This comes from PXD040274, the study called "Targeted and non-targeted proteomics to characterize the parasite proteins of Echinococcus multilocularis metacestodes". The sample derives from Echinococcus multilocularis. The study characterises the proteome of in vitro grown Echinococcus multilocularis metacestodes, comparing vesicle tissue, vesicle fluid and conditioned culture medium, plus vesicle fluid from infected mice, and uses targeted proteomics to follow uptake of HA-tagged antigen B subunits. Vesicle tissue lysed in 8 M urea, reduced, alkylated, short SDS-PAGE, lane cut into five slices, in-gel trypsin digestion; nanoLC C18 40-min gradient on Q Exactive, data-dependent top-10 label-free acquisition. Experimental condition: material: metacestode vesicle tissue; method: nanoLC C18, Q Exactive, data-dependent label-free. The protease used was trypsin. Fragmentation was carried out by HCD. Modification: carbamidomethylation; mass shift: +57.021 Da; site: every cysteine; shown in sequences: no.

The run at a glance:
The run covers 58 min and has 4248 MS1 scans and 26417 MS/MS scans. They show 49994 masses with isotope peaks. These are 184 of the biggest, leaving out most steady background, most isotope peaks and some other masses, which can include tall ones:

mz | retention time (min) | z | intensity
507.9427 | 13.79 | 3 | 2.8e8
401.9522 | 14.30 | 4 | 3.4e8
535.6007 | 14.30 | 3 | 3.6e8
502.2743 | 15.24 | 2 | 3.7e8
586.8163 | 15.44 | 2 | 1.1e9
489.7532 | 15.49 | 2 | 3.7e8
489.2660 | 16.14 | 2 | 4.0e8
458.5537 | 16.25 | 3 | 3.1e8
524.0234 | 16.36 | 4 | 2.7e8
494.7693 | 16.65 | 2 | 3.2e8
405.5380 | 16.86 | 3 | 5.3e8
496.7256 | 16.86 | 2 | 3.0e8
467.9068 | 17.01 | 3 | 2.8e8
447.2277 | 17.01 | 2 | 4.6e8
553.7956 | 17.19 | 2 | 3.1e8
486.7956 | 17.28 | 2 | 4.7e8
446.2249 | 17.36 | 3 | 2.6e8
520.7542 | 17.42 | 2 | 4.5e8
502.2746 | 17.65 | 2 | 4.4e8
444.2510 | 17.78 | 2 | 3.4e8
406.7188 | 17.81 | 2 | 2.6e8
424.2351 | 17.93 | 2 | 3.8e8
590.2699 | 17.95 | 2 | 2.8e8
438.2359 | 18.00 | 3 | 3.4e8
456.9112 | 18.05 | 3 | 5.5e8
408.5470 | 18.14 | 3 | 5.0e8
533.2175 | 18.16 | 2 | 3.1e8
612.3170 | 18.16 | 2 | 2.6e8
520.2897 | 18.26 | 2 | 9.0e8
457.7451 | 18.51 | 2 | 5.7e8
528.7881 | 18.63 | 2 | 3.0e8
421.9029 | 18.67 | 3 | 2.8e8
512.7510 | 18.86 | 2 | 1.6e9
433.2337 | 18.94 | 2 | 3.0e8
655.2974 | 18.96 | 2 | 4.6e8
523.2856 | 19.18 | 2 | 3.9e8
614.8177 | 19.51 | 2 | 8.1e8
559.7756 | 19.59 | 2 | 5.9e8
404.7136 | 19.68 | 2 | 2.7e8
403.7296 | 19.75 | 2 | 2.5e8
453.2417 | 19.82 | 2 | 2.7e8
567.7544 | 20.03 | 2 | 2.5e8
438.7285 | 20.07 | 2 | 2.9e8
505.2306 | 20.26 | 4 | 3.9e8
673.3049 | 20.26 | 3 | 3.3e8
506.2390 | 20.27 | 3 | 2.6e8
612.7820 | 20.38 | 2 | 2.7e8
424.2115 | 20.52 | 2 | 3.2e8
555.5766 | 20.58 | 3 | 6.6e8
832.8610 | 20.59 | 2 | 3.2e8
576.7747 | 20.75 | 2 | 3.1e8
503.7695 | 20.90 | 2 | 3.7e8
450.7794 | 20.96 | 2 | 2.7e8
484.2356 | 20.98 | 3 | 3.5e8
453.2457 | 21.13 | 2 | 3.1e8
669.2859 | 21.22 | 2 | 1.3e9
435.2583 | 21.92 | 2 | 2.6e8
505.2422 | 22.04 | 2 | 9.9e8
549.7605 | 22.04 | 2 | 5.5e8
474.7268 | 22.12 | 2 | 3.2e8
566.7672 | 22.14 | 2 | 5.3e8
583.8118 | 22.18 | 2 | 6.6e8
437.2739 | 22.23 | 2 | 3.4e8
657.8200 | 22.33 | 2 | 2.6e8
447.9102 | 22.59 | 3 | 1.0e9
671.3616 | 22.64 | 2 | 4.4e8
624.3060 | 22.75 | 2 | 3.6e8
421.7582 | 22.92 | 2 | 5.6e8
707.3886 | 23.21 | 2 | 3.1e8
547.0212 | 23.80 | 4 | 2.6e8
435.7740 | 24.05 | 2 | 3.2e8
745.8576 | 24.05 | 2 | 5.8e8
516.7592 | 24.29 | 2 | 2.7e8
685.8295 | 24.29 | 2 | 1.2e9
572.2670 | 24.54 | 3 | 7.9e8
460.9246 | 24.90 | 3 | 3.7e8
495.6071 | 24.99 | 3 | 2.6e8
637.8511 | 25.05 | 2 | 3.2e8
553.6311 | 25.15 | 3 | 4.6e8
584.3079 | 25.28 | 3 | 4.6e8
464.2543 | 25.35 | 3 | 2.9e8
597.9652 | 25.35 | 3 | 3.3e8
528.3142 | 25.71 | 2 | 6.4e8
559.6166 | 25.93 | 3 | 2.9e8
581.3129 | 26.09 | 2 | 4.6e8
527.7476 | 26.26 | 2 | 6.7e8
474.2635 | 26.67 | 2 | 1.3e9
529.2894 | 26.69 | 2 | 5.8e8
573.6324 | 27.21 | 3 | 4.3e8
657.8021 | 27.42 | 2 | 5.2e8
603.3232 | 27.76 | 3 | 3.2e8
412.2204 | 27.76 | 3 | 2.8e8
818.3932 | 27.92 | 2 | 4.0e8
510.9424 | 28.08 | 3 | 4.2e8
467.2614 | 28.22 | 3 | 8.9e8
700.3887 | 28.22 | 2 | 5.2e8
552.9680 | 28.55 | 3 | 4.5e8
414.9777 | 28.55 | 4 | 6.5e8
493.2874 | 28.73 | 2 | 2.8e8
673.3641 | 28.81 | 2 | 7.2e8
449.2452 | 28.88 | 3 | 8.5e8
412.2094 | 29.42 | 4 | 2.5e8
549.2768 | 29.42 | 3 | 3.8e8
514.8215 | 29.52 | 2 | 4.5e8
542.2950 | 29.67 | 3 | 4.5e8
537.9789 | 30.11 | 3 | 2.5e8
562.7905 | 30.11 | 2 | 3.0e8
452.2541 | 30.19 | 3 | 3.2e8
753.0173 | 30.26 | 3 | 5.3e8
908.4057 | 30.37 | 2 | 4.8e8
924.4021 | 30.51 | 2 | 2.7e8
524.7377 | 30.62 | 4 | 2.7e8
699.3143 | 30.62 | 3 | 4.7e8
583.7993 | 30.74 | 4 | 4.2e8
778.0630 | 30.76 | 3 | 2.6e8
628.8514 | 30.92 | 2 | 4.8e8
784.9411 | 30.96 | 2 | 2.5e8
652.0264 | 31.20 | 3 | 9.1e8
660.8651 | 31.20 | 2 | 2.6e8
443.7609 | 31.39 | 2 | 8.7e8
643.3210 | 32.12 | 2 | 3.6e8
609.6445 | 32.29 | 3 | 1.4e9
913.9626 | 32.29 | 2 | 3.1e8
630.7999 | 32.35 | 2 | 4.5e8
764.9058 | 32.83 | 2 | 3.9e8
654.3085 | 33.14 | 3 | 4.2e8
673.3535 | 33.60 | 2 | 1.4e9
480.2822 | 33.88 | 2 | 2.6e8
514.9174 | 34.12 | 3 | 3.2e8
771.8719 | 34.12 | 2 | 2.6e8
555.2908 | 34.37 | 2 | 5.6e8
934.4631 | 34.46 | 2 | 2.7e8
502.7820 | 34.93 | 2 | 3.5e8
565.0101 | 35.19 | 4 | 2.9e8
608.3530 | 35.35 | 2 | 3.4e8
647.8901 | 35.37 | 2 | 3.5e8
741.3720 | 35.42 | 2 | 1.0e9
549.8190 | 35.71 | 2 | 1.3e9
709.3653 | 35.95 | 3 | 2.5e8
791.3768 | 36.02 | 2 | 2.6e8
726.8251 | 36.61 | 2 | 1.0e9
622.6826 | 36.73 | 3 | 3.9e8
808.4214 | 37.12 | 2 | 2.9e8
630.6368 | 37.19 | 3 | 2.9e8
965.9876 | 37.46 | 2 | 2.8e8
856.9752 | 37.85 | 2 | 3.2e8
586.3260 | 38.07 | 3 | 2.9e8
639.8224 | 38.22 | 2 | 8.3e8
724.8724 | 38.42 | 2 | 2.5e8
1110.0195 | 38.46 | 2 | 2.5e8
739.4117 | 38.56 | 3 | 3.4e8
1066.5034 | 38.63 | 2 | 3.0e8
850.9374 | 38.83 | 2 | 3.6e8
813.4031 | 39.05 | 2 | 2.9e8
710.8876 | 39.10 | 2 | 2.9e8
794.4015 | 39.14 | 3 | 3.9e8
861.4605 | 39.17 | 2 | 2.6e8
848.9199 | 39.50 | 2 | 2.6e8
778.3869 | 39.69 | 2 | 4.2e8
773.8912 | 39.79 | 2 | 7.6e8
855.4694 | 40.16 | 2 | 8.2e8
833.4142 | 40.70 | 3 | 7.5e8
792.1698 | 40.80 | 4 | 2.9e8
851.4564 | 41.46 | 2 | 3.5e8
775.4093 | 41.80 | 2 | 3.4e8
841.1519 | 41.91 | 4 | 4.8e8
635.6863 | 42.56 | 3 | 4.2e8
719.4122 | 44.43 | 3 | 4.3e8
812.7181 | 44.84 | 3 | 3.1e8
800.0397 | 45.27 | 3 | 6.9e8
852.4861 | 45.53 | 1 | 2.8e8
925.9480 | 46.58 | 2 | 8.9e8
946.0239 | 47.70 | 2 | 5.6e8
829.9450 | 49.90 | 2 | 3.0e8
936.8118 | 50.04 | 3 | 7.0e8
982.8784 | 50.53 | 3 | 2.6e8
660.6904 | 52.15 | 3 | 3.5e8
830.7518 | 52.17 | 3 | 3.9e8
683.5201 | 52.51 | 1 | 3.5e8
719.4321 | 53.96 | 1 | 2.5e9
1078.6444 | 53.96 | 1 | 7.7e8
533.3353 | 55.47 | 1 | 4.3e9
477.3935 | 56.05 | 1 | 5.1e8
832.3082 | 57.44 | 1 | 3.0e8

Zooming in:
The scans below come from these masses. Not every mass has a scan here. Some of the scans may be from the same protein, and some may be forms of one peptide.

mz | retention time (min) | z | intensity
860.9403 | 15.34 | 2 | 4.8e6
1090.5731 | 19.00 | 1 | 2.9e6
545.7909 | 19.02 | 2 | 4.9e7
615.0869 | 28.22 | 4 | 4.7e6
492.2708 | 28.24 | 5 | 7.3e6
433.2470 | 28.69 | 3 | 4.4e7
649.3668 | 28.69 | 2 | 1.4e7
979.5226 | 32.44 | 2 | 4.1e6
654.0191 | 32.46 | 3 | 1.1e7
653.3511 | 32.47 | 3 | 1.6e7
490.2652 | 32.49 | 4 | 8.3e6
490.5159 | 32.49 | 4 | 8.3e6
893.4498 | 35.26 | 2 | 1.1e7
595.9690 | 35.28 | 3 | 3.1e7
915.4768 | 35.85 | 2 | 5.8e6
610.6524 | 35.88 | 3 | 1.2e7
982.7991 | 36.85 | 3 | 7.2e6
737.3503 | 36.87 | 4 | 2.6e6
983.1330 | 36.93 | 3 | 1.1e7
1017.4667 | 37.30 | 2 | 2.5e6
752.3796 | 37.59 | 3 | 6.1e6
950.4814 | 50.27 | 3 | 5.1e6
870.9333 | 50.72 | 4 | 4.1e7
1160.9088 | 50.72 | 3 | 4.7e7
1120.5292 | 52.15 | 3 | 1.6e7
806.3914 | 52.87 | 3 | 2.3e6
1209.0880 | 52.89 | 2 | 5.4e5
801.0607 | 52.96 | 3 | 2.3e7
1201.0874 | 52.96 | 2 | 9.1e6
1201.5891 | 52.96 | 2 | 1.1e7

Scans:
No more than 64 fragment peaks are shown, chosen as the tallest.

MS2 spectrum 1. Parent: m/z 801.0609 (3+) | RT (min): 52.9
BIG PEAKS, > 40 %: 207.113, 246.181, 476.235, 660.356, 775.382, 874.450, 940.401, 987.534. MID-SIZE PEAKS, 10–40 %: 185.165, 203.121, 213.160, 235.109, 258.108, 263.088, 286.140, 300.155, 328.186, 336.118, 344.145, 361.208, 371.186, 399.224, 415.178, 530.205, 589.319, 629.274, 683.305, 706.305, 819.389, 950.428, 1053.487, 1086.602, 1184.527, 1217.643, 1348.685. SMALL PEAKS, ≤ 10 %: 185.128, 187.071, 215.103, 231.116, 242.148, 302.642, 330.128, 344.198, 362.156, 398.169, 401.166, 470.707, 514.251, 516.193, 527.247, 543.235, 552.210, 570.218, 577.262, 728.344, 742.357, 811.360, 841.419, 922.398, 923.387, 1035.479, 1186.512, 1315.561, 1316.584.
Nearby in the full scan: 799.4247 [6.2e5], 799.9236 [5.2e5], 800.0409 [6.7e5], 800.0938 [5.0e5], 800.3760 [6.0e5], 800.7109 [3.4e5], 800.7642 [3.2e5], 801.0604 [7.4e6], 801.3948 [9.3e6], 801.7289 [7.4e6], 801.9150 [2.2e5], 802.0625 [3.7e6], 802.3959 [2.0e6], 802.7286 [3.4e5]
Matched peaks:
y2 246.181
y3 361.208
y4 476.235
y5 589.319
y6 660.356
y7 775.382
y8 874.450
y9 987.534
y10 1086.602
y11 1217.643
y12 1348.685
b2 235.109
b3 398.169
b5 570.218
b6 683.305
b7 811.360
b8 940.401
b9 1053.487
b10 1184.527
b11 1315.561
b5-H2O 552.210
b8-H2O 922.398
b9-H2O 1035.479
a2 207.113
int. AI 185.128
int. VL-CO 185.165
int. DA 187.071
int. MV-CO 203.121
int. VL 213.160
int. VD 215.103
int. MV 231.116
int. LQ 242.148
int. QE 258.108
int. MM 263.088
int. GDL 286.140
int. DAI 300.155
int. LVD 328.186
int. DDV 330.128
int. YGD 336.118
int. IDD 344.145
int. MVL 344.198
int. MMV 362.156
int. LVDA 399.224
int. DAID 415.178
Candidates:
1. AYYGDLQEIMMVLVDAIDDVK - 99%
Protein: Dipeptidyl peptidase 3 (EmuJ_001028100, A0A068YK72)

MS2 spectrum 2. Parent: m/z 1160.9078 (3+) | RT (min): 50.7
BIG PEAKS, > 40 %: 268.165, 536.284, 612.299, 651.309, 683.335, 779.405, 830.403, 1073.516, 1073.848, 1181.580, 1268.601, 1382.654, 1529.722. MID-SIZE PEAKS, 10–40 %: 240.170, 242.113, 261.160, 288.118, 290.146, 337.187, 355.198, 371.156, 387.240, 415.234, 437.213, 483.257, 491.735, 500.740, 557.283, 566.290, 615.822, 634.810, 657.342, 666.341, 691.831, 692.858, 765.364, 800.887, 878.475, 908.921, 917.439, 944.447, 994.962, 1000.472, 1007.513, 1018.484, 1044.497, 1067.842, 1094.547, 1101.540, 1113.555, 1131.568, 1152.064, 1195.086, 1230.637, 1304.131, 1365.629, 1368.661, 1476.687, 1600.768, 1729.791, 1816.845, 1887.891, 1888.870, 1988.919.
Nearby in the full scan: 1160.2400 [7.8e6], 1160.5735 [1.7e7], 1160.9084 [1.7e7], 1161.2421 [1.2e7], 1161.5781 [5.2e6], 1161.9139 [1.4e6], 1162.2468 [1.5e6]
Matched peaks:
y2 290.146
y3 437.213
y4 536.284
y5 651.309
y6 779.405
y7 878.475
y8 1007.513
y9 1094.547
y10 1181.580
y11 1268.601
y11++ 634.810
y12 1382.654
y12++ 691.831
y13 1529.722
y13++ 765.364
y14 1600.768
y14++ 800.887
y15 1729.791
y16 1816.845
y16++ 908.921
y17++ 944.447
y18 1988.919
y18++ 994.962
y19++ 1044.497
y22++ 1195.086
y24++ 1304.131
y25++ 1368.661
y30+++ 1073.516
b2 261.160
b4 415.234
y12-NH3 1365.629
a4 387.240
int. IPG 268.165
int. ASE 288.118
int. PGLS 355.198
int. PGLSQ 483.257
int. PGLSQE 612.299
y30+++ isotope 1073.848
Candidates:
1. FIPGLSQEAFSTIVTASEAFNSSSEVKDVFDR isolated at M+2 - 95%
Protein: Dipeptidyl peptidase 3 (EmuJ_001028100, A0A068YK72)

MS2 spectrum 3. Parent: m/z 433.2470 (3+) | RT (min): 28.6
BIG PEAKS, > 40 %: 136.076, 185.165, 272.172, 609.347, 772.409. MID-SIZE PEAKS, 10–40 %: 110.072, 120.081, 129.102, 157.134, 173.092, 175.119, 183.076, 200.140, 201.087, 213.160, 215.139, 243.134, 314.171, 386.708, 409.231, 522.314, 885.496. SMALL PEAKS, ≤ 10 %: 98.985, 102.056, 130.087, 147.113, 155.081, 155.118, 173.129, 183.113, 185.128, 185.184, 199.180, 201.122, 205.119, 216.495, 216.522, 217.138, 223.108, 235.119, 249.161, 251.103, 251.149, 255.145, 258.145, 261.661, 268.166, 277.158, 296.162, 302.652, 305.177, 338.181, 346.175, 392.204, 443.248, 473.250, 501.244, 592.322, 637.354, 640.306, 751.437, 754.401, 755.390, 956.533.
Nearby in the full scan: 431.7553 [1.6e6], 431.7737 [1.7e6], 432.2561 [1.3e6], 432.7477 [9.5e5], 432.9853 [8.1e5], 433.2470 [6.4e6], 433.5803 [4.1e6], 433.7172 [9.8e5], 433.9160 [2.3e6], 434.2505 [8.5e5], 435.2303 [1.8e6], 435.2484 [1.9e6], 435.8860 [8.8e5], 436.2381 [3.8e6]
Matched peaks:
y1 175.119
y2 272.172
y3 409.231
y3++ 205.119
y4 522.314
y4++ 261.661
y5 609.347
y5++ 305.177
y6 772.409
y6++ 386.708
y7 885.496
y7++ 443.248
y8 956.533
b2 213.160
y2-NH3 255.145
y3-NH3 392.204
y5-NH3 592.322
y6-H2O 754.401
y6-NH3 755.390
a2 185.165
int. AI-CO 157.134
int. EA-CO 173.092
int. SL-CO 173.129
int. EA-H2O 183.076
int. SL-H2O 183.113
int. AI 185.128
int. EA 201.087
int. SL 201.122
int. IE-CO 215.139
int. YS-CO 223.108
int. HP 235.119
int. IE 243.134
int. YS 251.103
int. LH 251.149
int. IEA-H2O 296.162
int. IEA 314.171
int. SLH 338.181
int. YSLH 501.244
Imm-E 102.056
Imm-H 110.072
Imm-Y 136.076
Candidates:
1. VIEAIYSLHPR - 99%
Protein: Dipeptidyl peptidase 3 (EmuJ_001028100, A0A068YK72)

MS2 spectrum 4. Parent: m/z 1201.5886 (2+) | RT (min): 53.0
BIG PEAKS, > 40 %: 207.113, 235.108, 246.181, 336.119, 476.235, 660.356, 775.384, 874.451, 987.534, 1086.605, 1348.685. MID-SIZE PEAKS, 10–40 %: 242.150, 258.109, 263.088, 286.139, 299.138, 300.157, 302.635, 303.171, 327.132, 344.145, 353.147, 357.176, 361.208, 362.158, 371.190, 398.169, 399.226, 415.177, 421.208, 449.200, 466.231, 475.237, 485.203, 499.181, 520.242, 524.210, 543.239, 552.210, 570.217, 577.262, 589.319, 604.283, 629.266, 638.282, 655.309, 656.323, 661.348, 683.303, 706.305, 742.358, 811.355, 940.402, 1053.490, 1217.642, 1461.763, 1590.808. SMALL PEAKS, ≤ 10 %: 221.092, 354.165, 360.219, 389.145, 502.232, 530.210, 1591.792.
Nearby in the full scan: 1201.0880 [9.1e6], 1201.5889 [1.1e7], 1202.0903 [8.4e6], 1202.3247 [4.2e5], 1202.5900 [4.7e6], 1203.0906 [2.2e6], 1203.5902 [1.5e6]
Matched peaks:
y2 246.181
y3 361.208
y4 476.235
y5 589.319
y6 660.356
y7 775.384
y8 874.451
y9 987.534
y10 1086.605
y11 1217.642
y12 1348.685
y13 1461.763
y14 1590.808
b2 235.108
b3 398.169
b5 570.217
b6 683.303
b7 811.355
b8 940.402
b9 1053.490
b5-H2O 552.210
a2 207.113
a6 655.309
int. YG 221.092
int. LQ 242.150
int. QE 258.109
int. MM 263.088
int. GDL 286.139
int. YY-CO 299.138
int. DAI 300.157
int. YY 327.132
int. YGD 336.119
int. IDD 344.145
int. DLQ 357.176
int. MMV 362.158
int. LQE 371.190
int. LVDA 399.226
int. YGDL 449.200
int. IMMV 475.237
int. YYGD 499.181
int. QEIM 502.232
Candidates:
1. AYYGDLQEIMMVLVDAIDDVK isolated at M+1 - 99%
Protein: Dipeptidyl peptidase 3 (EmuJ_001028100, A0A068YK72)

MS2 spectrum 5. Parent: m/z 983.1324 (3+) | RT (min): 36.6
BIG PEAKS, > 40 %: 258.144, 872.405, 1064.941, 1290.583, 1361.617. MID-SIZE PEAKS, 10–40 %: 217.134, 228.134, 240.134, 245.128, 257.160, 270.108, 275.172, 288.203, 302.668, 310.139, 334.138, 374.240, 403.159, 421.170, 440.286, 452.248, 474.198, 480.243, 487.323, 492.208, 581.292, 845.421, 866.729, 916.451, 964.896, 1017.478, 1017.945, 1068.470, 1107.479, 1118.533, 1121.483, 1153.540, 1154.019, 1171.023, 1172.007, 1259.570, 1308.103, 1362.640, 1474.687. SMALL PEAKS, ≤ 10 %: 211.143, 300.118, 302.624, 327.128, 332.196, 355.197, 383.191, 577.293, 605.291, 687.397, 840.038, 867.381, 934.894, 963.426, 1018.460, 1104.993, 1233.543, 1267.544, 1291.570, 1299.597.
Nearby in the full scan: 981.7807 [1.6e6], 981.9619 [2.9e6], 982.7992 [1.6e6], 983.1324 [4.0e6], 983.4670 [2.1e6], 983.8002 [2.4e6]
Matched peaks:
y2 275.172
y3 374.240
y4 487.323
y6 687.397
y17++ 1017.945
y18++ 1068.470
y20++ 1153.540
y22++ 1259.570
y23++ 1308.103
y23+++ 872.405
b3 332.196
y2-H2O 257.160
y2-NH3 258.144
y23-NH3++ 1299.597
b20-H2O++ 1121.483
int. PDG 270.108
int. PPD 310.139
int. PDGL 383.191
int. PPDGL 480.243
int. PPDGLT 581.292
Candidates:
1. LAFPPDGLTTYYSGDCTREDAEIVQK isolated at M+1 - 90%
Protein: Dipeptidyl peptidase 3 (EmuJ_001028100, A0A068YK72)

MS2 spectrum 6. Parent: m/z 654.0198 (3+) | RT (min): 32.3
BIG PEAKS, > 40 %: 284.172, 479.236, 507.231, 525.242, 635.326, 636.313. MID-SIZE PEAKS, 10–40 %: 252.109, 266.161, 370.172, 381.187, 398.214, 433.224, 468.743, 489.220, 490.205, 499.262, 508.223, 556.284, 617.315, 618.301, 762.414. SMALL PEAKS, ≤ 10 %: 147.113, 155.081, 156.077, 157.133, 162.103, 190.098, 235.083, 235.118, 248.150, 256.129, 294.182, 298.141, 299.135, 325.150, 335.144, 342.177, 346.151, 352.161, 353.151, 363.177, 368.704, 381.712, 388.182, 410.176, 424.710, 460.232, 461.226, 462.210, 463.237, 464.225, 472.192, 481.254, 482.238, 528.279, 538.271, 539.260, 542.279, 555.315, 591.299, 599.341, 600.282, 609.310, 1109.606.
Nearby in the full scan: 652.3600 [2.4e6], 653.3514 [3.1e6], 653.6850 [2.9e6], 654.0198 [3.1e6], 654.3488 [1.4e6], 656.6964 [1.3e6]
Matched peaks:
y1 147.113
y2 294.182
y7 762.414
y7++ 381.712
b5 599.341
b6++ 368.704
b7++ 433.224
b8++ 468.743
b9++ 542.279
b4-NH3++ 235.118
b7-NH3++ 424.710
b8-NH3++ 460.232
Candidates:
1. KEEVIHEAFLPSNAVFK isolated at M+2 - 70%
Protein: Dipeptidyl peptidase 3 (EmuJ_001028100, A0A068YK72), if the peptide is right

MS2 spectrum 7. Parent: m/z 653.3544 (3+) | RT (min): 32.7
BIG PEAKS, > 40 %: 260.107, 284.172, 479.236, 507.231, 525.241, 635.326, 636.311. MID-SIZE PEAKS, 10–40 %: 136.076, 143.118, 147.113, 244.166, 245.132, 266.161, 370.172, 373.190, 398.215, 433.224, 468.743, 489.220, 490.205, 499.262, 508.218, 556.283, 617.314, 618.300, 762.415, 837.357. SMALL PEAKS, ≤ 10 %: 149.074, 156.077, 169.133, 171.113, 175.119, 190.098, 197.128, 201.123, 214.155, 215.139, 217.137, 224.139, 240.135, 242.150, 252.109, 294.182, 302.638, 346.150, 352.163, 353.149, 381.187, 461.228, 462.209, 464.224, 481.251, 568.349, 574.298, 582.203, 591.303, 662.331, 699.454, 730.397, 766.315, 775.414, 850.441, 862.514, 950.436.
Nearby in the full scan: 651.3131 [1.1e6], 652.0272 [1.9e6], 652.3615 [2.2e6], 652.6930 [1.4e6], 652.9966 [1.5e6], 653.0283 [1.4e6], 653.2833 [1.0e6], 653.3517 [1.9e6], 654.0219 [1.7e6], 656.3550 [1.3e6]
Matched peaks:
y1 147.113
y2 294.182
y3++ 197.128
y7 762.415
b7++ 433.224
b8++ 468.743
b2-H2O 240.135
Candidates:
1. KEEVIHEAFLPSNAVFK - 90%
Protein: Dipeptidyl peptidase 3 (EmuJ_001028100, A0A068YK72)

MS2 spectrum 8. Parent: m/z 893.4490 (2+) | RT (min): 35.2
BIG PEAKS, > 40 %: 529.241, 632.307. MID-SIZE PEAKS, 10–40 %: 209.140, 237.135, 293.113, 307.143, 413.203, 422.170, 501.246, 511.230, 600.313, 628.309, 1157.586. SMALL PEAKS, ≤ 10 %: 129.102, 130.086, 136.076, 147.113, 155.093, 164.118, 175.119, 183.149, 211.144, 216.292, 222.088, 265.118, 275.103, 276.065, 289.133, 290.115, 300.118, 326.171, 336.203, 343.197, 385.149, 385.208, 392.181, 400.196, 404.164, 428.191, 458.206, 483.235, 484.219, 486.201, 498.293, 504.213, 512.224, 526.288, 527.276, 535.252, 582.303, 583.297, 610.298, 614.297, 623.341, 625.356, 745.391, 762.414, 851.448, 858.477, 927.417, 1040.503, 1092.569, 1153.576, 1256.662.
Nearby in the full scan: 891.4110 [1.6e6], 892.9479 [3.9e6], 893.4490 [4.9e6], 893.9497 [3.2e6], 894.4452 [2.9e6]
Matched peaks:
y1 147.113
y2 307.143
y3 422.170
y4 535.252
y5 632.307
y6 745.391
y7 858.477
y10 1157.586
y11 1256.662
b2 293.113
b3 392.181
b4 529.241
b5 628.309
b8 927.417
b9 1040.503
y1-H2O 129.102
y1-NH3 130.086
y2-H2O 289.133
y2-NH3 290.115
y3-H2O 404.164
y5-H2O 614.297
b2-H2O 275.103
b4-H2O 511.230
b5-H2O 610.298
a2 265.118
a4 501.246
a5 600.313
int. IP-CO 183.149
int. VH-CO 209.140
int. IP 211.144
int. VH 237.135
int. DC 276.065
int. PSD 300.118
int. PLD 326.171
int. VHV 336.203
int. YVH 400.196
int. PSDI 413.203
int. PLDC 486.201
int. PSDII 526.288
int. PSDIIP 623.341
Imm-Y 136.076
Candidates:
1. EYVHVPSDIIPLDCK isolated at M+1 - 99%
Protein: Dipeptidyl peptidase 3 (EmuJ_001028100, A0A068YK72)

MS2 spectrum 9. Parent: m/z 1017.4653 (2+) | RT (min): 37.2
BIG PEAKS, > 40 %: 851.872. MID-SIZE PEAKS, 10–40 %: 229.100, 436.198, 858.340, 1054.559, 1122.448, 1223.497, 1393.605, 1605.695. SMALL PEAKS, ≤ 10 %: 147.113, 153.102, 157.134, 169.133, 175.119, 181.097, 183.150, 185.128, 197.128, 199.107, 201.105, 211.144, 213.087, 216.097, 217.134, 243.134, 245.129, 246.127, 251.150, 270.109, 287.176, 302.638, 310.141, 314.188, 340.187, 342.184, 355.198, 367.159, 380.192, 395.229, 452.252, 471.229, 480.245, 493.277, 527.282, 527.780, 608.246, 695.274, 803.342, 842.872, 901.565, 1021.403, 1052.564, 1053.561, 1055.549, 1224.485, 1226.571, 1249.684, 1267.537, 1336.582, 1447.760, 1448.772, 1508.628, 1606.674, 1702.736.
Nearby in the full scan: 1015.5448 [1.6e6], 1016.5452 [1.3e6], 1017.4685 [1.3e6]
Matched peaks:
y1 175.119
y3 436.198
y5 608.246
y6 695.274
y7 858.340
y8 1021.403
y9 1122.448
y10 1223.497
y11 1336.582
y12 1393.605
y13 1508.628
y14 1605.695
y14++ 803.342
y15 1702.736
y15++ 851.872
b2 185.128
y15-H2O++ 842.872
b3-H2O 314.188
a2 157.134
int. PD 213.087
int. FP-CO 217.134
int. FP 245.129
int. PDG 270.109
int. PPD 310.141
int. PPDG 367.159
int. PPDGL 480.245
Candidates:
1. LAFPPDGLTTYYSGDCTR - 99%
Protein: Dipeptidyl peptidase 3 (EmuJ_001028100, A0A068YK72)

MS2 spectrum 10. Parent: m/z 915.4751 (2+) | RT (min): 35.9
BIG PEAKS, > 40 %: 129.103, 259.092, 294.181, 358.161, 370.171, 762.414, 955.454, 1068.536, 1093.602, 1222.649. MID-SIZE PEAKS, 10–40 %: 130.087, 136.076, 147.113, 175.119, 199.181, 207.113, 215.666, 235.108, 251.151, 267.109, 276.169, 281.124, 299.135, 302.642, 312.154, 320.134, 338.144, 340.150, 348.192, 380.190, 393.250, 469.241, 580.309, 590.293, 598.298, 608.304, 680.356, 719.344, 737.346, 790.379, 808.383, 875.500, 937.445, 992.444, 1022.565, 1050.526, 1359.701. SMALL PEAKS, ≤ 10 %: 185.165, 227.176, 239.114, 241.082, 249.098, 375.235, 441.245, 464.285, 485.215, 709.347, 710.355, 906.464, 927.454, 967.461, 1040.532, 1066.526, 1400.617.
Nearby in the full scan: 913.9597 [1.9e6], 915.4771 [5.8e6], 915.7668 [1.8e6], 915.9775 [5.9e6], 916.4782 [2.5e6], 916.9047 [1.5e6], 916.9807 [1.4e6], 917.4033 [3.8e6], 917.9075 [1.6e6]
Against scan 7, this peptide measures about 128.11 Da lighter. The peaks in common include that scan's y1, y2 and y7.
Matched peaks:
y1 147.113
y2 294.181
y3 393.250
y4 464.285
y7 762.414
y8 875.500
y9 1022.565
y10 1093.602
y11 1222.649
y12 1359.701
y12++ 680.356
b2 259.092
b3 358.161
b5 608.304
b6 737.346
b7 808.383
b8 955.454
b9 1068.536
y1-H2O 129.103
y1-NH3 130.087
y2-H2O 276.169
b2-H2O 241.082
b3-H2O 340.150
b5-H2O 590.293
b7-H2O 790.379
b8-H2O 937.445
b9-H2O 1050.526
b13-H2O++ 710.355
a5 580.309
a6 709.347
a8 927.454
prec-H2O++ 906.464
int. HE-CO 239.114
int. HE-H2O 249.098
int. IH 251.151
int. HE 267.109
int. PSN-H2O 281.124
int. PSN 299.135
int. HEA-H2O 320.134
int. HEA 338.144
int. PSNA 370.171
int. IHE 380.190
int. PSNAV 469.241
int. HEAF 485.215
Candidates:
1. EEVIHEAFLPSNAVFK - 99%
Protein: Dipeptidyl peptidase 3 (EmuJ_001028100, A0A068YK72)

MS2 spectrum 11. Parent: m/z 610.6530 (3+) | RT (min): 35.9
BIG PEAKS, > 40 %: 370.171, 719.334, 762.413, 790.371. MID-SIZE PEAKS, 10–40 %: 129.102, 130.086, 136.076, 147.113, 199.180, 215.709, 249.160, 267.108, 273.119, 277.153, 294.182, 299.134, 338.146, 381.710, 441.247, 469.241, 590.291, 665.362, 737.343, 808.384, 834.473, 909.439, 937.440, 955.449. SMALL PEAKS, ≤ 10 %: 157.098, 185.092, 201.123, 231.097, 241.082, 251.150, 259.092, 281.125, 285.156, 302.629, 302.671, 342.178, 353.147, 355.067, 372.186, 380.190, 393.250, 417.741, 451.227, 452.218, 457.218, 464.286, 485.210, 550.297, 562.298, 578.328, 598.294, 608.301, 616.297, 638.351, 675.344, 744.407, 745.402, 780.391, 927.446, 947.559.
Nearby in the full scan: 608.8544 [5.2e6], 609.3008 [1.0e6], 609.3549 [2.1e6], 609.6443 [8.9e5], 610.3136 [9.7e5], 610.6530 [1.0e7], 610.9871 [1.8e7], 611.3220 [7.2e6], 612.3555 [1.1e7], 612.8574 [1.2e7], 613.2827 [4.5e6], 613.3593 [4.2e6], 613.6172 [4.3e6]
The same neutral mass as scan 10, at another charge and at about the same time. Shared peaks include scan 10's b6, b7, b8, y1, y2, y3, y4 and y7.
Matched peaks:
y1 147.113
y2 294.182
y3 393.250
y4 464.286
y5 578.328
y6 665.362
y7 762.413
y7++ 381.710
b2 259.092
b5 608.301
b6 737.343
b7 808.384
b8 955.449
y1-H2O 129.102
y1-NH3 130.086
y2-NH3 277.153
y7-H2O 744.407
b2-H2O 241.082
b5-H2O 590.291
b6-H2O 719.334
b7-H2O 790.371
b8-H2O 937.440
a2 231.097
a7 780.391
int. PS-CO 157.098
int. PS 185.092
int. IH 251.150
int. HE 267.108
int. SNA 273.119
int. PSN-H2O 281.125
int. NAV 285.156
int. PSN 299.134
int. HEA 338.146
int. PSNA 370.171
int. SNAV 372.186
int. IHE 380.190
int. IHEA 451.227
int. PSNAV 469.241
int. HEAF 485.210
Candidates:
1. EEVIHEAFLPSNAVFK - 99%
Protein: Dipeptidyl peptidase 3 (EmuJ_001028100, A0A068YK72)

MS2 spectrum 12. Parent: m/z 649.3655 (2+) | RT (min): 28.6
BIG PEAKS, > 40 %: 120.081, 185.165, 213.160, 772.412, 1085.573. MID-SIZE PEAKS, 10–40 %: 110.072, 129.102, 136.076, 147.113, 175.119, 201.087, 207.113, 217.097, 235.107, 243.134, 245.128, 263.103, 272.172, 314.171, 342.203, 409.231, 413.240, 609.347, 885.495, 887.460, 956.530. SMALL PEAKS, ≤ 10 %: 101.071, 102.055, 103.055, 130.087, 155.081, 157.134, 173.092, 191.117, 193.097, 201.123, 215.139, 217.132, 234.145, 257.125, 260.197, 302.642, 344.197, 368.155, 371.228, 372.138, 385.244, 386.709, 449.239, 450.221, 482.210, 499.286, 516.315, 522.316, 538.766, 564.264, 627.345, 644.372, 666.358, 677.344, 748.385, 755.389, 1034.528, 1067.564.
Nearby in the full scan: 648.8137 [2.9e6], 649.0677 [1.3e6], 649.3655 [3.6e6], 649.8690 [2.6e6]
The same neutral mass as scan 3, in a different charge state and at about the same time. Recurring here: scan 3's y2, y3, y4, y5, y6, y6++, y7 and y8.
Matched peaks:
y1 175.119
y2 272.172
y3 409.231
y4 522.316
y5 609.347
y6 772.412
y6++ 386.709
y7 885.495
y8 956.530
y9 1085.573
b2 213.160
b3 342.203
b4 413.240
y6-NH3 755.389
y9-H2O 1067.564
a2 185.165
a4 385.244
int. EA-CO 173.092
int. EA 201.087
int. SL 201.123
int. IE-CO 215.139
int. IE 243.134
int. IEA 314.171
Imm-E 102.055
Imm-H 110.072
Imm-Y 136.076
Candidates:
1. VIEAIYSLHPR - 99%
Protein: Dipeptidyl peptidase 3 (EmuJ_001028100, A0A068YK72)

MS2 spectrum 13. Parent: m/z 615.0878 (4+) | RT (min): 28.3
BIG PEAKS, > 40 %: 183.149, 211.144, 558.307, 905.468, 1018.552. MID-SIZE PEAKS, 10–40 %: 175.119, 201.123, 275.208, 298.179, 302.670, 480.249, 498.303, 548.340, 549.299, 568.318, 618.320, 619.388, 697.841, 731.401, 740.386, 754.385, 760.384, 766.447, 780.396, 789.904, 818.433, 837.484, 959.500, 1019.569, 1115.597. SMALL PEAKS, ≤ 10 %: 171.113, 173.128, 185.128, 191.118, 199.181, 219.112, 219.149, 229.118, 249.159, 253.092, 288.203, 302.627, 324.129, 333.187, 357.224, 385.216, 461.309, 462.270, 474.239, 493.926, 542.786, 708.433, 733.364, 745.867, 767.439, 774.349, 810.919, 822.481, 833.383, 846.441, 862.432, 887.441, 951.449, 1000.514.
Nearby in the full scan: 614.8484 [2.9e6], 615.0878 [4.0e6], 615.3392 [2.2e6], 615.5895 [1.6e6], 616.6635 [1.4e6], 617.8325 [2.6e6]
Matched peaks:
y2 275.208
y4 461.309
y5 548.340
y6 619.388
y7 766.447
y8 837.484
b2 201.123
b3 357.224
b5 568.318
b6++ 333.187
b7 780.396
b12++ 697.841
b13++ 754.385
b14++ 810.919
b15++ 846.441
b10-H2O++ 542.786
b13-NH3++ 745.867
a2 173.128
Candidates:
1. SLRPNPDGKHEYLIAFASSVKK - 99%
Protein: Dipeptidyl peptidase 3 (EmuJ_001028100, A0A068YK72)

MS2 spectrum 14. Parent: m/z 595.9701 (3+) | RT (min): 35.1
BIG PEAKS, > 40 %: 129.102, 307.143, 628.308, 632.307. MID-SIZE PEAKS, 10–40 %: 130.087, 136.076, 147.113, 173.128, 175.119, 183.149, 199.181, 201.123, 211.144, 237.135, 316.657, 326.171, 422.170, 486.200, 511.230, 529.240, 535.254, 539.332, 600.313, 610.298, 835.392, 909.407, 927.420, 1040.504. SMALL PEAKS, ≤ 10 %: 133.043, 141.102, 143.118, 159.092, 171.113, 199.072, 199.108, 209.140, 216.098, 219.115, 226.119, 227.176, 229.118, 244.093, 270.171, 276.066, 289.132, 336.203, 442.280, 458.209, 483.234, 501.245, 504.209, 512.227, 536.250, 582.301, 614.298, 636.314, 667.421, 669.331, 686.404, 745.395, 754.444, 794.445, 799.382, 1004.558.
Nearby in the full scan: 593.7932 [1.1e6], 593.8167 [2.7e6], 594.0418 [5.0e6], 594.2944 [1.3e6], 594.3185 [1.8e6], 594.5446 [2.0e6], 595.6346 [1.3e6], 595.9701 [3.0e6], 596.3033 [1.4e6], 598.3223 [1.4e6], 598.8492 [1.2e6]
Matched peaks:
y1 147.113
y2 307.143
y3 422.170
y4 535.254
y5 632.307
y5++ 316.657
y6 745.395
b4 529.240
b5 628.308
b8 927.420
b9 1040.504
y1-H2O 129.102
y1-NH3 130.087
y2-H2O 289.132
y5-H2O 614.298
b4-H2O 511.230
b5-H2O 610.298
b8-H2O 909.407
a4 501.245
a5 600.313
int. IP-CO 183.149
int. II-CO 199.181
int. DI-CO 201.123
int. VH-CO 209.140
int. IP 211.144
int. II 227.176
int. DI 229.118
int. VH 237.135
int. DC 276.066
int. PLD 326.171
int. VHV 336.203
int. PLDC 486.200
Imm-C(cam) 133.043
Imm-Y 136.076
Candidates:
1. EYVHVPSDIIPLDCK isolated at M+1 - 99%
Protein: Dipeptidyl peptidase 3 (EmuJ_001028100, A0A068YK72)

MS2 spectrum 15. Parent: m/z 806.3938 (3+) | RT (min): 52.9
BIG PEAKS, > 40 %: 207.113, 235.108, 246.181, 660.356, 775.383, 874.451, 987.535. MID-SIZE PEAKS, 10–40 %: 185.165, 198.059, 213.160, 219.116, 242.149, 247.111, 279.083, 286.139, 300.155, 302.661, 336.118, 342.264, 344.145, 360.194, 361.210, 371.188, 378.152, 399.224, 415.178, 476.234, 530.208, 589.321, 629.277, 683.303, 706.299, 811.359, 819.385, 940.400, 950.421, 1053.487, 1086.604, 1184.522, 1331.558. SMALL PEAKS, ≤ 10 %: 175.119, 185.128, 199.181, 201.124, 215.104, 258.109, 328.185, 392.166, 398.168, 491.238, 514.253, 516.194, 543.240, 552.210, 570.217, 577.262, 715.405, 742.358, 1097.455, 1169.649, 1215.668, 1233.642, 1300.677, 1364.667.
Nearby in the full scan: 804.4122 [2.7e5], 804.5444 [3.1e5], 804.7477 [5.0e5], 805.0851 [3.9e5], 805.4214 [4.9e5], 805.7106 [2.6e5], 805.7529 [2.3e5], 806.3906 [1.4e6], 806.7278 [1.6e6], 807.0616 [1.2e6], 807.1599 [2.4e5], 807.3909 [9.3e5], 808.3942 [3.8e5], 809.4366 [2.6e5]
Compared with scan 1, the neutral mass is about 16.00 Da heavier. Shared peaks include that scan's y3, y4, y5, y6, y7, y8, y9 and y10. Shifted by that mass: that scan's b11 to 1331.558, y11 to 1233.642, y12 to 1364.667.
Matched peaks:
y2 246.181
y3 361.210
y4 476.234
y5 589.321
y6 660.356
y7 775.383
y8 874.451
y9 987.535
y10 1086.604
y11 1233.642
y12 1364.667
b2 235.108
b3 398.168
b5 570.217
b6 683.303
b7 811.359
b8 940.400
b9 1053.487
b10 1184.522
b11 1331.558
y12-CH4SO 1300.677
b5-H2O 552.210
a2 207.113
int. AI 185.128
int. VL-CO 185.165
int. VL 213.160
int. VD 215.104
int. M[Oxidation]V-CO 219.116
int. LQ 242.149
int. M[Oxidation]V 247.111
int. QE 258.109
int. MM[Oxidation] 279.083
int. GDL 286.139
int. DAI 300.155
int. LVD 328.185
int. YGD 336.118
int. IDD 344.145
int. M[Oxidation]VL 360.194
int. MM[Oxidation]V 378.152
int. IMM[Oxidation] 392.166
int. LVDA 399.224
int. IMM[Oxidation]V 491.238
Candidates:
1. AYYGDLQEIMM[Oxidation]VLVDAIDDVK - 98%
Protein: Dipeptidyl peptidase 3 (EmuJ_001028100, A0A068YK72)

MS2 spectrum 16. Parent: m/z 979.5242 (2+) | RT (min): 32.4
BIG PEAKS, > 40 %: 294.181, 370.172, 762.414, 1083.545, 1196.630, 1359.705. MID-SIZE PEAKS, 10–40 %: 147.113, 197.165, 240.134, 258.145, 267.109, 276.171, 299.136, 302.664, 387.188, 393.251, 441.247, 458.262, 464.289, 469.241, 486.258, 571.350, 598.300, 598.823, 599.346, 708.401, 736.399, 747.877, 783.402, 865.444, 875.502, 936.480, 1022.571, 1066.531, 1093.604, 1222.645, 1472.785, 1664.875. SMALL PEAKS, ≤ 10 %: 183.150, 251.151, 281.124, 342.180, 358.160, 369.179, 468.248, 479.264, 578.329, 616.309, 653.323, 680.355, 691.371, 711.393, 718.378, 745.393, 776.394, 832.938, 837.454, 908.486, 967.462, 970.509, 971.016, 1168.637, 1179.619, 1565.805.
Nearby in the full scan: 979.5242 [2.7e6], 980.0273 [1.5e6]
Same neutral mass as scan 7, at another charge and at about the same time. Shared peaks include that scan's y1, y2 and y7.
Matched peaks:
y1 147.113
y2 294.181
y3 393.251
y4 464.289
y5 578.329
y7 762.414
y8 875.502
y9 1022.571
y10 1093.604
y11 1222.645
y12 1359.705
y12++ 680.355
y13 1472.785
b2 258.145
b3 387.188
b4 486.258
b5 599.346
b6 736.399
b7 865.444
b8 936.480
b9 1083.545
b10 1196.630
b10++ 598.823
b13++ 747.877
b14 1565.805
b14++ 783.402
b15 1664.875
b15++ 832.938
y2-H2O 276.171
y7-NH3 745.393
b2-H2O 240.134
b3-H2O 369.179
b4-H2O 468.248
b6-H2O 718.378
b9-NH3 1066.531
b10-NH3 1179.619
a4 458.262
a6 708.401
a8 908.486
a10 1168.637
prec-H2O++ 970.509
prec-NH3++ 971.016
int. IH 251.151
int. HE 267.109
int. PSN-H2O 281.124
int. PSN 299.136
int. EEV 358.160
int. PSNA 370.172
int. PSNAV 469.241
int. EVIH 479.264
int. PSNAVF 616.309
Candidates:
1. KEEVIHEAFLPSNAVFK - 99%
Protein: Dipeptidyl peptidase 3 (EmuJ_001028100, A0A068YK72)

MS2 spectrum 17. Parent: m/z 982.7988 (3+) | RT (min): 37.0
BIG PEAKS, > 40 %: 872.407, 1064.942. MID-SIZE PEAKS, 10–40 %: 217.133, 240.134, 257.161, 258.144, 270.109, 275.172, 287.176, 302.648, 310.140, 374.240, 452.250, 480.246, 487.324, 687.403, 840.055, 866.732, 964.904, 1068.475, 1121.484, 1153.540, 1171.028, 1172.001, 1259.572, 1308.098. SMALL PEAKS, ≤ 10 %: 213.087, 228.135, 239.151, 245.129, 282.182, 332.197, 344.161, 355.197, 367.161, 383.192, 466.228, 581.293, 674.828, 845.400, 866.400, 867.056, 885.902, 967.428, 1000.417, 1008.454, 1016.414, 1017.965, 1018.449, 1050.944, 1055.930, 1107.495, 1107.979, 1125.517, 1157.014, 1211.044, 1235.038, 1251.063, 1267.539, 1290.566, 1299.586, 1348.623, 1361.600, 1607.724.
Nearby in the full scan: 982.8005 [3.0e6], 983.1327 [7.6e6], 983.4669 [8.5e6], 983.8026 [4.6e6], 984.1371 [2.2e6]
Compared with scan 9, this peptide measures about 912.46 Da heavier. Moved by the same mass, divided by the ion's charge: scan 9's y6 to 1607.724 (y14 here), y14++ to 1259.572 (y22++ here), y15++ to 1308.098 (y23++ here).
Matched peaks:
y2 275.172
y3 374.240
y4 487.324
y6 687.403
y11++ 674.828
y14 1607.724
y15++ 885.902
y16++ 967.428
y17++ 1017.965
y18++ 1068.475
y20++ 1153.540
y21++ 1211.044
y22++ 1259.572
y23++ 1308.098
y23+++ 872.407
b3 332.197
b18++ 1008.454
y2-H2O 257.161
y2-NH3 258.144
y22-NH3++ 1251.063
y23-NH3++ 1299.586
b20-H2O++ 1121.484
b21-H2O++ 1157.014
int. PDG 270.109
int. PPD 310.140
int. PPDG 367.161
int. PDGL 383.192
int. PPDGL 480.246
int. PPDGLT 581.293
Candidates:
1. LAFPPDGLTTYYSGDCTREDAEIVQK - 99%
Protein: Dipeptidyl peptidase 3 (EmuJ_001028100, A0A068YK72)

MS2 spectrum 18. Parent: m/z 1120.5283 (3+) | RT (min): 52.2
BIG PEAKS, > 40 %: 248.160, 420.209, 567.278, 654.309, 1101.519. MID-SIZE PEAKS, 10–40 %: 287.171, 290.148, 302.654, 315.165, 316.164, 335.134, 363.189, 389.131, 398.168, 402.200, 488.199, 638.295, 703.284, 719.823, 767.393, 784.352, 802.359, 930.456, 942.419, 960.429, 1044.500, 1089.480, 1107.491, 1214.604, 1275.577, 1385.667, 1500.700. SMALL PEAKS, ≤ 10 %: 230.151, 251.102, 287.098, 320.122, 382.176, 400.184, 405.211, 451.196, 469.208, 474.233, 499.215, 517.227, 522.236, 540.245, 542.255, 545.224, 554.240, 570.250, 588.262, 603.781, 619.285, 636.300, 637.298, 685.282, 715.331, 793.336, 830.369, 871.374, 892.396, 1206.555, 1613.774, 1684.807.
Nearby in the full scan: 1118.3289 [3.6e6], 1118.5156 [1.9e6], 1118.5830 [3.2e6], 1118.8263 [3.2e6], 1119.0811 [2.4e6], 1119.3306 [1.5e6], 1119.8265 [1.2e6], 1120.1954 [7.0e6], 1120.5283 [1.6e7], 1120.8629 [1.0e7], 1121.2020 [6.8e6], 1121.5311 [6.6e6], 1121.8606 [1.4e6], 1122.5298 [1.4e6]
Matched peaks:
y2 248.160
y3 363.189
y4 420.209
y5 567.278
y6 654.309
y7 767.393
y8 930.456
y9 1044.500
y10 1101.519
y11 1214.604
y13 1385.667
y14 1500.700
y15 1613.774
y16 1684.807
b4 315.165
b5 402.200
b6 517.227
b7 588.262
b8 703.284
b9 802.359
b11 960.429
b12 1107.491
b13 1206.555
y2-H2O 230.151
y6-H2O 636.300
y10-H2O++ 542.255
b6-H2O 499.215
b7-H2O 570.250
b8-H2O 685.282
b9-H2O 784.352
b10-H2O 871.374
b11-H2O 942.419
b12-H2O 1089.480
b14-H2O 1275.577
a4 287.171
int. SY 251.102
int. DGN 287.098
int. FAA 290.148
int. FGD 320.122
int. GNY 335.134
int. YFA 382.176
int. SDAD 389.131
int. SYF 398.168
int. IDGN 400.184
int. VSAF 405.211
int. SYFA 469.208
y6-H2O isotope 637.298
Candidates:
1. SAGVSDADVSAFVSYFAAIDGNLGNYLSFGDTK isolated at M+1 - 99%
Protein: Dipeptidyl peptidase 3 (EmuJ_001028100, A0A068YK72)

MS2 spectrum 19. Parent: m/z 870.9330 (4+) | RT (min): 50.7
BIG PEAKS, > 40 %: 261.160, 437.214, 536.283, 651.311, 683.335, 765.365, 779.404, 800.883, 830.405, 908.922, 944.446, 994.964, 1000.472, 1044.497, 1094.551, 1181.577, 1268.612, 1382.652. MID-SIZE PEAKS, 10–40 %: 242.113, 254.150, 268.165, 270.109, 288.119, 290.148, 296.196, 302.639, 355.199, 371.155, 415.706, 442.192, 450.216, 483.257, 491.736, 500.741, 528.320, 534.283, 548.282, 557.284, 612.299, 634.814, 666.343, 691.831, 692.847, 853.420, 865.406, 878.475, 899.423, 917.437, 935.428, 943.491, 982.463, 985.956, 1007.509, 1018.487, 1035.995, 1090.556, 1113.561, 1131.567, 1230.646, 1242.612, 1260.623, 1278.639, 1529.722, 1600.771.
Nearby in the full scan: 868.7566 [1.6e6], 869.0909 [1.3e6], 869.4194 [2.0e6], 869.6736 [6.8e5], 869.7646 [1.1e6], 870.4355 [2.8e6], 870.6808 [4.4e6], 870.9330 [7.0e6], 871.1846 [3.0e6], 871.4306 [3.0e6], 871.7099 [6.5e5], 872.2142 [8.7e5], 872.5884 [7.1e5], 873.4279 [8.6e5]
Matched peaks:
y2 290.148
y3 437.214
y4 536.283
y5 651.311
y6 779.404
y7 878.475
y8 1007.509
y9 1094.551
y10 1181.577
y11 1268.612
y11++ 634.814
y12 1382.652
y12++ 691.831
y13 1529.722
y13++ 765.365
y14 1600.771
y14++ 800.883
y15++ 865.406
y16++ 908.922
y17++ 944.446
y18++ 994.964
y19++ 1044.497
b2 261.160
b5 528.320
b9 943.491
b10 1090.556
b12 1278.639
y17-H2O++ 935.428
y18-H2O++ 985.956
y19-NH3++ 1035.995
b12-H2O 1260.623
int. IPG 268.165
int. ASE-H2O 270.109
int. ASE 288.119
int. PGLS 355.199
int. PGLSQ 483.257
int. PGLSQE 612.299
Candidates:
1. FIPGLSQEAFSTIVTASEAFNSSSEVKDVFDR isolated at M+2 - 99%
Protein: Dipeptidyl peptidase 3 (EmuJ_001028100, A0A068YK72)

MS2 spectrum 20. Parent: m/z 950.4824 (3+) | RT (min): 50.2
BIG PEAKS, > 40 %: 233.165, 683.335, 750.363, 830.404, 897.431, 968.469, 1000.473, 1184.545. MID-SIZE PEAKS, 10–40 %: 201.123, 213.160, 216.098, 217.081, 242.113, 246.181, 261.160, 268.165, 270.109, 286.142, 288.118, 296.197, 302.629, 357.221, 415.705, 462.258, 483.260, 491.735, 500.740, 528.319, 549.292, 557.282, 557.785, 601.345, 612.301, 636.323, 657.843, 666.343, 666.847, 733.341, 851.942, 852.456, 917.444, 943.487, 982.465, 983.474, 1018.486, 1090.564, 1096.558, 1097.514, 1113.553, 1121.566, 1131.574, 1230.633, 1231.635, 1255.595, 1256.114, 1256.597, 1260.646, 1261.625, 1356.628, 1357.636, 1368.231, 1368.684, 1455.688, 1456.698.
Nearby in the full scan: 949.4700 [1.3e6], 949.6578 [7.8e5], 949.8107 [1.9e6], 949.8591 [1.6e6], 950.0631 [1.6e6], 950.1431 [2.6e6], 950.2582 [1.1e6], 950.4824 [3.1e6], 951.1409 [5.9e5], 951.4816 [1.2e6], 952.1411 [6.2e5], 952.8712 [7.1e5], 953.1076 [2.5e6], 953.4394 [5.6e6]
Matched peaks:
y2 246.181
y4 462.258
y5 549.292
y6 636.323
y7 750.363
y8 897.431
y9 968.469
y10 1097.514
y11 1184.545
y13 1356.628
y14 1455.688
y24+++ 830.404
b2 261.160
b5 528.319
b9 943.487
b10 1090.564
y7-NH3 733.341
a2 233.165
int. LS 201.123
int. IV 213.160
int. SQ 216.098
int. SE 217.081
int. IPG 268.165
int. ASE-H2O 270.109
int. ASE 288.118
int. PGLSQ 483.260
int. PGLSQE 612.301
y13 isotope 1357.636
y14 isotope 1456.698
Candidates:
1. FIPGLSQEAFSTIVTASEAFNSSSEVK isolated at M+3 - 99%
Protein: Dipeptidyl peptidase 3 (EmuJ_001028100, A0A068YK72)

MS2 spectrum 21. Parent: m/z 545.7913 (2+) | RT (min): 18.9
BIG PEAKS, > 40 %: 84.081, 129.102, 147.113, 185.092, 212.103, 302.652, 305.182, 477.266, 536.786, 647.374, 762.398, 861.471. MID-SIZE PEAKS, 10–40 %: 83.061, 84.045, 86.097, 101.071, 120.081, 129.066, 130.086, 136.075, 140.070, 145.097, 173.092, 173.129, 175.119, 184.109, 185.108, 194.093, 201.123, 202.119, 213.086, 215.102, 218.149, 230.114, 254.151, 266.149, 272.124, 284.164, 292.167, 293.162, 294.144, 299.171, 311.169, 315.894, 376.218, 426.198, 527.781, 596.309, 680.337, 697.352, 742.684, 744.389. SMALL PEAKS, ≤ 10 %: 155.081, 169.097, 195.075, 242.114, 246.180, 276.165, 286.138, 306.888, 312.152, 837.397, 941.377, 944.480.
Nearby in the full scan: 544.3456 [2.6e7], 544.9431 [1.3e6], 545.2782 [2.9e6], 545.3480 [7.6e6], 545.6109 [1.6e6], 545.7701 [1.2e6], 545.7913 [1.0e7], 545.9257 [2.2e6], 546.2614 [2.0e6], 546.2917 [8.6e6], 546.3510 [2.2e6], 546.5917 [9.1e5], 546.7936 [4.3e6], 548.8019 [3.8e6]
Matched peaks:
y1 147.113
y2 218.149
y3 305.182
y4 376.218
y5 477.266
y7 647.374
y8 762.398
y9 861.471
b2 230.114
b10 944.480
y1-H2O 129.102
y1-NH3 130.086
y2-NH3 201.123
y8-H2O 744.389
b2-H2O 212.103
b2-NH3 213.086
b3-H2O 311.169
b3-NH3 312.152
b4-H2O 426.198
b6-H2O 596.309
b7-H2O 697.352
a1 101.071
a2 202.119
prec-H2O++ 536.786
int. TA-CO 145.097
int. TA-H2O 155.081
int. TA 173.092
int. VD 215.102
int. VDG 272.124
int. DGL 286.138
Imm-Q-NH3 84.045
Imm-K-NH3 84.081
Imm-L/I 86.097
Candidates:
1. QTVDGLTASAK - 99%
Protein: Dipeptidyl peptidase 3 (EmuJ_001028100, A0A068YK72)

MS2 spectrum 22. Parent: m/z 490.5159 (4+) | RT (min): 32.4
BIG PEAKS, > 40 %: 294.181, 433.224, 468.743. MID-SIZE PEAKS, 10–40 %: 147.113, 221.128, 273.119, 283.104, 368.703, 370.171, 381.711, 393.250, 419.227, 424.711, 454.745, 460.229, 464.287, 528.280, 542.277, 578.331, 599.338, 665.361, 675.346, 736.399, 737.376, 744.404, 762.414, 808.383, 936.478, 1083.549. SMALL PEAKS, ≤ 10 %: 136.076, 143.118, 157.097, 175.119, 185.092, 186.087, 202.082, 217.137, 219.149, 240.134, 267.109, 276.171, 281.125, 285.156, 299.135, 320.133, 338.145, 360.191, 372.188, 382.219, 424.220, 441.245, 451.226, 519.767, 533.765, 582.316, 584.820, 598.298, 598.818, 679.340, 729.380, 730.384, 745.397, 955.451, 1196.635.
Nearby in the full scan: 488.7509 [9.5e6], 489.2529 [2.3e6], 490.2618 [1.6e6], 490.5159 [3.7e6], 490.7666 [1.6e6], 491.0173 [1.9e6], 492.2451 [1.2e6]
Matched peaks:
y1 147.113
y2 294.181
y3 393.250
y4 464.287
y5 578.331
y6 665.361
y7 762.414
y7++ 381.711
b5 599.338
b6 736.399
b6++ 368.703
b7++ 433.224
b8 936.478
b8++ 468.743
b9 1083.549
b9++ 542.277
b10 1196.635
b10++ 598.818
y2-H2O 276.171
y7-H2O 744.404
b2-H2O 240.134
b3-H2O++ 185.092
b5-NH3 582.316
b6-NH3++ 360.191
b7-H2O++ 424.220
b7-NH3++ 424.711
b8-NH3++ 460.229
b9-NH3++ 533.765
int. NA 186.087
int. SN 202.082
int. HE 267.109
int. SNA 273.119
int. PSN-H2O 281.125
int. NAV 285.156
int. PSN 299.135
int. HEA-H2O 320.133
int. HEA 338.145
int. PSNA 370.171
int. SNAV 372.188
Candidates:
1. KEEVIHEAFLPSNAVFK isolated at M+1 - 99%
Protein: Dipeptidyl peptidase 3 (EmuJ_001028100, A0A068YK72)

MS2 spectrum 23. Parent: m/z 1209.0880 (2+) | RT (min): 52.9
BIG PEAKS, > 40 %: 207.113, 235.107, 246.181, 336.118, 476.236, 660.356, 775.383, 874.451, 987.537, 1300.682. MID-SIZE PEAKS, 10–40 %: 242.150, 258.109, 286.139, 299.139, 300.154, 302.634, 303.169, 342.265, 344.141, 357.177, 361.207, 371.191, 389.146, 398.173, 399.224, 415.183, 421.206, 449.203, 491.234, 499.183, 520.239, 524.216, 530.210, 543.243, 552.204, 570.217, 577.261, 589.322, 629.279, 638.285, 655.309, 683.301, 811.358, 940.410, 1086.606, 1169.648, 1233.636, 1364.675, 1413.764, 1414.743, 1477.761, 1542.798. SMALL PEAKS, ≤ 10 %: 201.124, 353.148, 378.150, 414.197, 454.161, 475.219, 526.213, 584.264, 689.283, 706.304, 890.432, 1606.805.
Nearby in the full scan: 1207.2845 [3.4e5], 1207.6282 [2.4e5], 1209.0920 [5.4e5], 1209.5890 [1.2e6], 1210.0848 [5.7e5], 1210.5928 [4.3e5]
Same neutral mass as scan 15, at another charge and at about the same time. Recurring here: scan 15's y5, y6, y7, y8, y9, y10, y11 and y12.
Matched peaks:
y2 246.181
y3 361.207
y4 476.236
y5 589.322
y6 660.356
y7 775.383
y8 874.451
y9 987.537
y10 1086.606
y11 1233.636
y12 1364.675
y13 1477.761
y14 1606.805
b2 235.107
b3 398.173
b5 570.217
b6 683.301
b7 811.358
b8 940.410
y11-CH4SO 1169.648
y12-CH4SO 1300.682
y13-CH4SO 1413.764
y14-CH4SO 1542.798
b5-H2O 552.204
a2 207.113
a6 655.309
int. LQ 242.150
int. QE 258.109
int. GDL 286.139
int. DAI 300.154
int. YGD 336.118
int. DLQ 357.177
int. LQE 371.191
int. MM[Oxidation]V 378.150
int. LVDA 399.224
int. GDLQ 414.197
int. DAID 415.183
int. YGDL 449.203
int. IMM[Oxidation]V 491.234
int. YYGD 499.183
Candidates:
1. AYYGDLQEIMM[Oxidation]VLVDAIDDVK - 95%
Protein: Dipeptidyl peptidase 3 (EmuJ_001028100, A0A068YK72)

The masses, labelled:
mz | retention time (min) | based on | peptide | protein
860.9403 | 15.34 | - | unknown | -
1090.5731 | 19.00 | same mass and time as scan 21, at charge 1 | QTVDGLTASAK | Dipeptidyl peptidase 3 (A0A068YK72)
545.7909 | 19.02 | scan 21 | QTVDGLTASAK | Dipeptidyl peptidase 3 (A0A068YK72)
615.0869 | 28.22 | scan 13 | SLRPNPDGKHEYLIAFASSVKK | Dipeptidyl peptidase 3 (A0A068YK72)
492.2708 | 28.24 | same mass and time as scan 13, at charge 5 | SLRPNPDGKHEYLIAFASSVKK | Dipeptidyl peptidase 3 (A0A068YK72)
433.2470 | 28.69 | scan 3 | VIEAIYSLHPR | Dipeptidyl peptidase 3 (A0A068YK72)
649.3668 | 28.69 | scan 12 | VIEAIYSLHPR | Dipeptidyl peptidase 3 (A0A068YK72)
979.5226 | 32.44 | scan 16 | KEEVIHEAFLPSNAVFK | Dipeptidyl peptidase 3 (A0A068YK72)
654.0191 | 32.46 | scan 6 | KEEVIHEAFLPSNAVFK isolated at M+2 (uncertain) | Dipeptidyl peptidase 3 (A0A068YK72), if the peptide is right
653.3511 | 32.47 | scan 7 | KEEVIHEAFLPSNAVFK | Dipeptidyl peptidase 3 (A0A068YK72)
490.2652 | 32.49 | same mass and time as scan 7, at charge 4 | KEEVIHEAFLPSNAVFK | Dipeptidyl peptidase 3 (A0A068YK72)
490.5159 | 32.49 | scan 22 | KEEVIHEAFLPSNAVFK isolated at M+1 | Dipeptidyl peptidase 3 (A0A068YK72)
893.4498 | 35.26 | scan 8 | EYVHVPSDIIPLDCK isolated at M+1 | Dipeptidyl peptidase 3 (A0A068YK72)
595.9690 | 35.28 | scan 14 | EYVHVPSDIIPLDCK isolated at M+1 | Dipeptidyl peptidase 3 (A0A068YK72)
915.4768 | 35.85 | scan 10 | EEVIHEAFLPSNAVFK | Dipeptidyl peptidase 3 (A0A068YK72)
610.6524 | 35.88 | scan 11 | EEVIHEAFLPSNAVFK | Dipeptidyl peptidase 3 (A0A068YK72)
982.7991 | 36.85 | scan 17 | LAFPPDGLTTYYSGDCTREDAEIVQK | Dipeptidyl peptidase 3 (A0A068YK72)
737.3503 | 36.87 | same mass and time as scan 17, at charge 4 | LAFPPDGLTTYYSGDCTREDAEIVQK | Dipeptidyl peptidase 3 (A0A068YK72)
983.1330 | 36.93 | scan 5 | LAFPPDGLTTYYSGDCTREDAEIVQK isolated at M+1 | Dipeptidyl peptidase 3 (A0A068YK72)
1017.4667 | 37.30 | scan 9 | LAFPPDGLTTYYSGDCTR | Dipeptidyl peptidase 3 (A0A068YK72)
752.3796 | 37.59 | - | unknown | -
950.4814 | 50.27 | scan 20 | FIPGLSQEAFSTIVTASEAFNSSSEVK isolated at M+3 | Dipeptidyl peptidase 3 (A0A068YK72)
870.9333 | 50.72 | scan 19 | FIPGLSQEAFSTIVTASEAFNSSSEVKDVFDR isolated at M+2 | Dipeptidyl peptidase 3 (A0A068YK72)
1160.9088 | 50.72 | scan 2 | FIPGLSQEAFSTIVTASEAFNSSSEVKDVFDR isolated at M+2 | Dipeptidyl peptidase 3 (A0A068YK72)
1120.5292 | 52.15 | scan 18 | SAGVSDADVSAFVSYFAAIDGNLGNYLSFGDTK isolated at M+1 | Dipeptidyl peptidase 3 (A0A068YK72)
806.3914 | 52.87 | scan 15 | AYYGDLQEIMM[Oxidation]VLVDAIDDVK | Dipeptidyl peptidase 3 (A0A068YK72)
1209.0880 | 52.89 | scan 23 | AYYGDLQEIMM[Oxidation]VLVDAIDDVK | Dipeptidyl peptidase 3 (A0A068YK72)
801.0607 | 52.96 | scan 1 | AYYGDLQEIMMVLVDAIDDVK | Dipeptidyl peptidase 3 (A0A068YK72)
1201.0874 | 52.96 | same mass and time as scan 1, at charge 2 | AYYGDLQEIMMVLVDAIDDVK | Dipeptidyl peptidase 3 (A0A068YK72)
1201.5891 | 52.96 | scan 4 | AYYGDLQEIMMVLVDAIDDVK isolated at M+1 | Dipeptidyl peptidase 3 (A0A068YK72)

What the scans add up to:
- Scans 1, 2, 3, 4, 5, 7, 8, 9, 10, 11, 12, 13, 14, 15, 16, 17, 18, 19, 20, 21, 22 and 23: 12 peptides of Dipeptidyl peptidase 3 (EmuJ_001028100, A0A068YK72). These scans cover residues 4-18, 67-153, 157-182 and 199-257 of its 726 residues. Scan 6 may belong here too.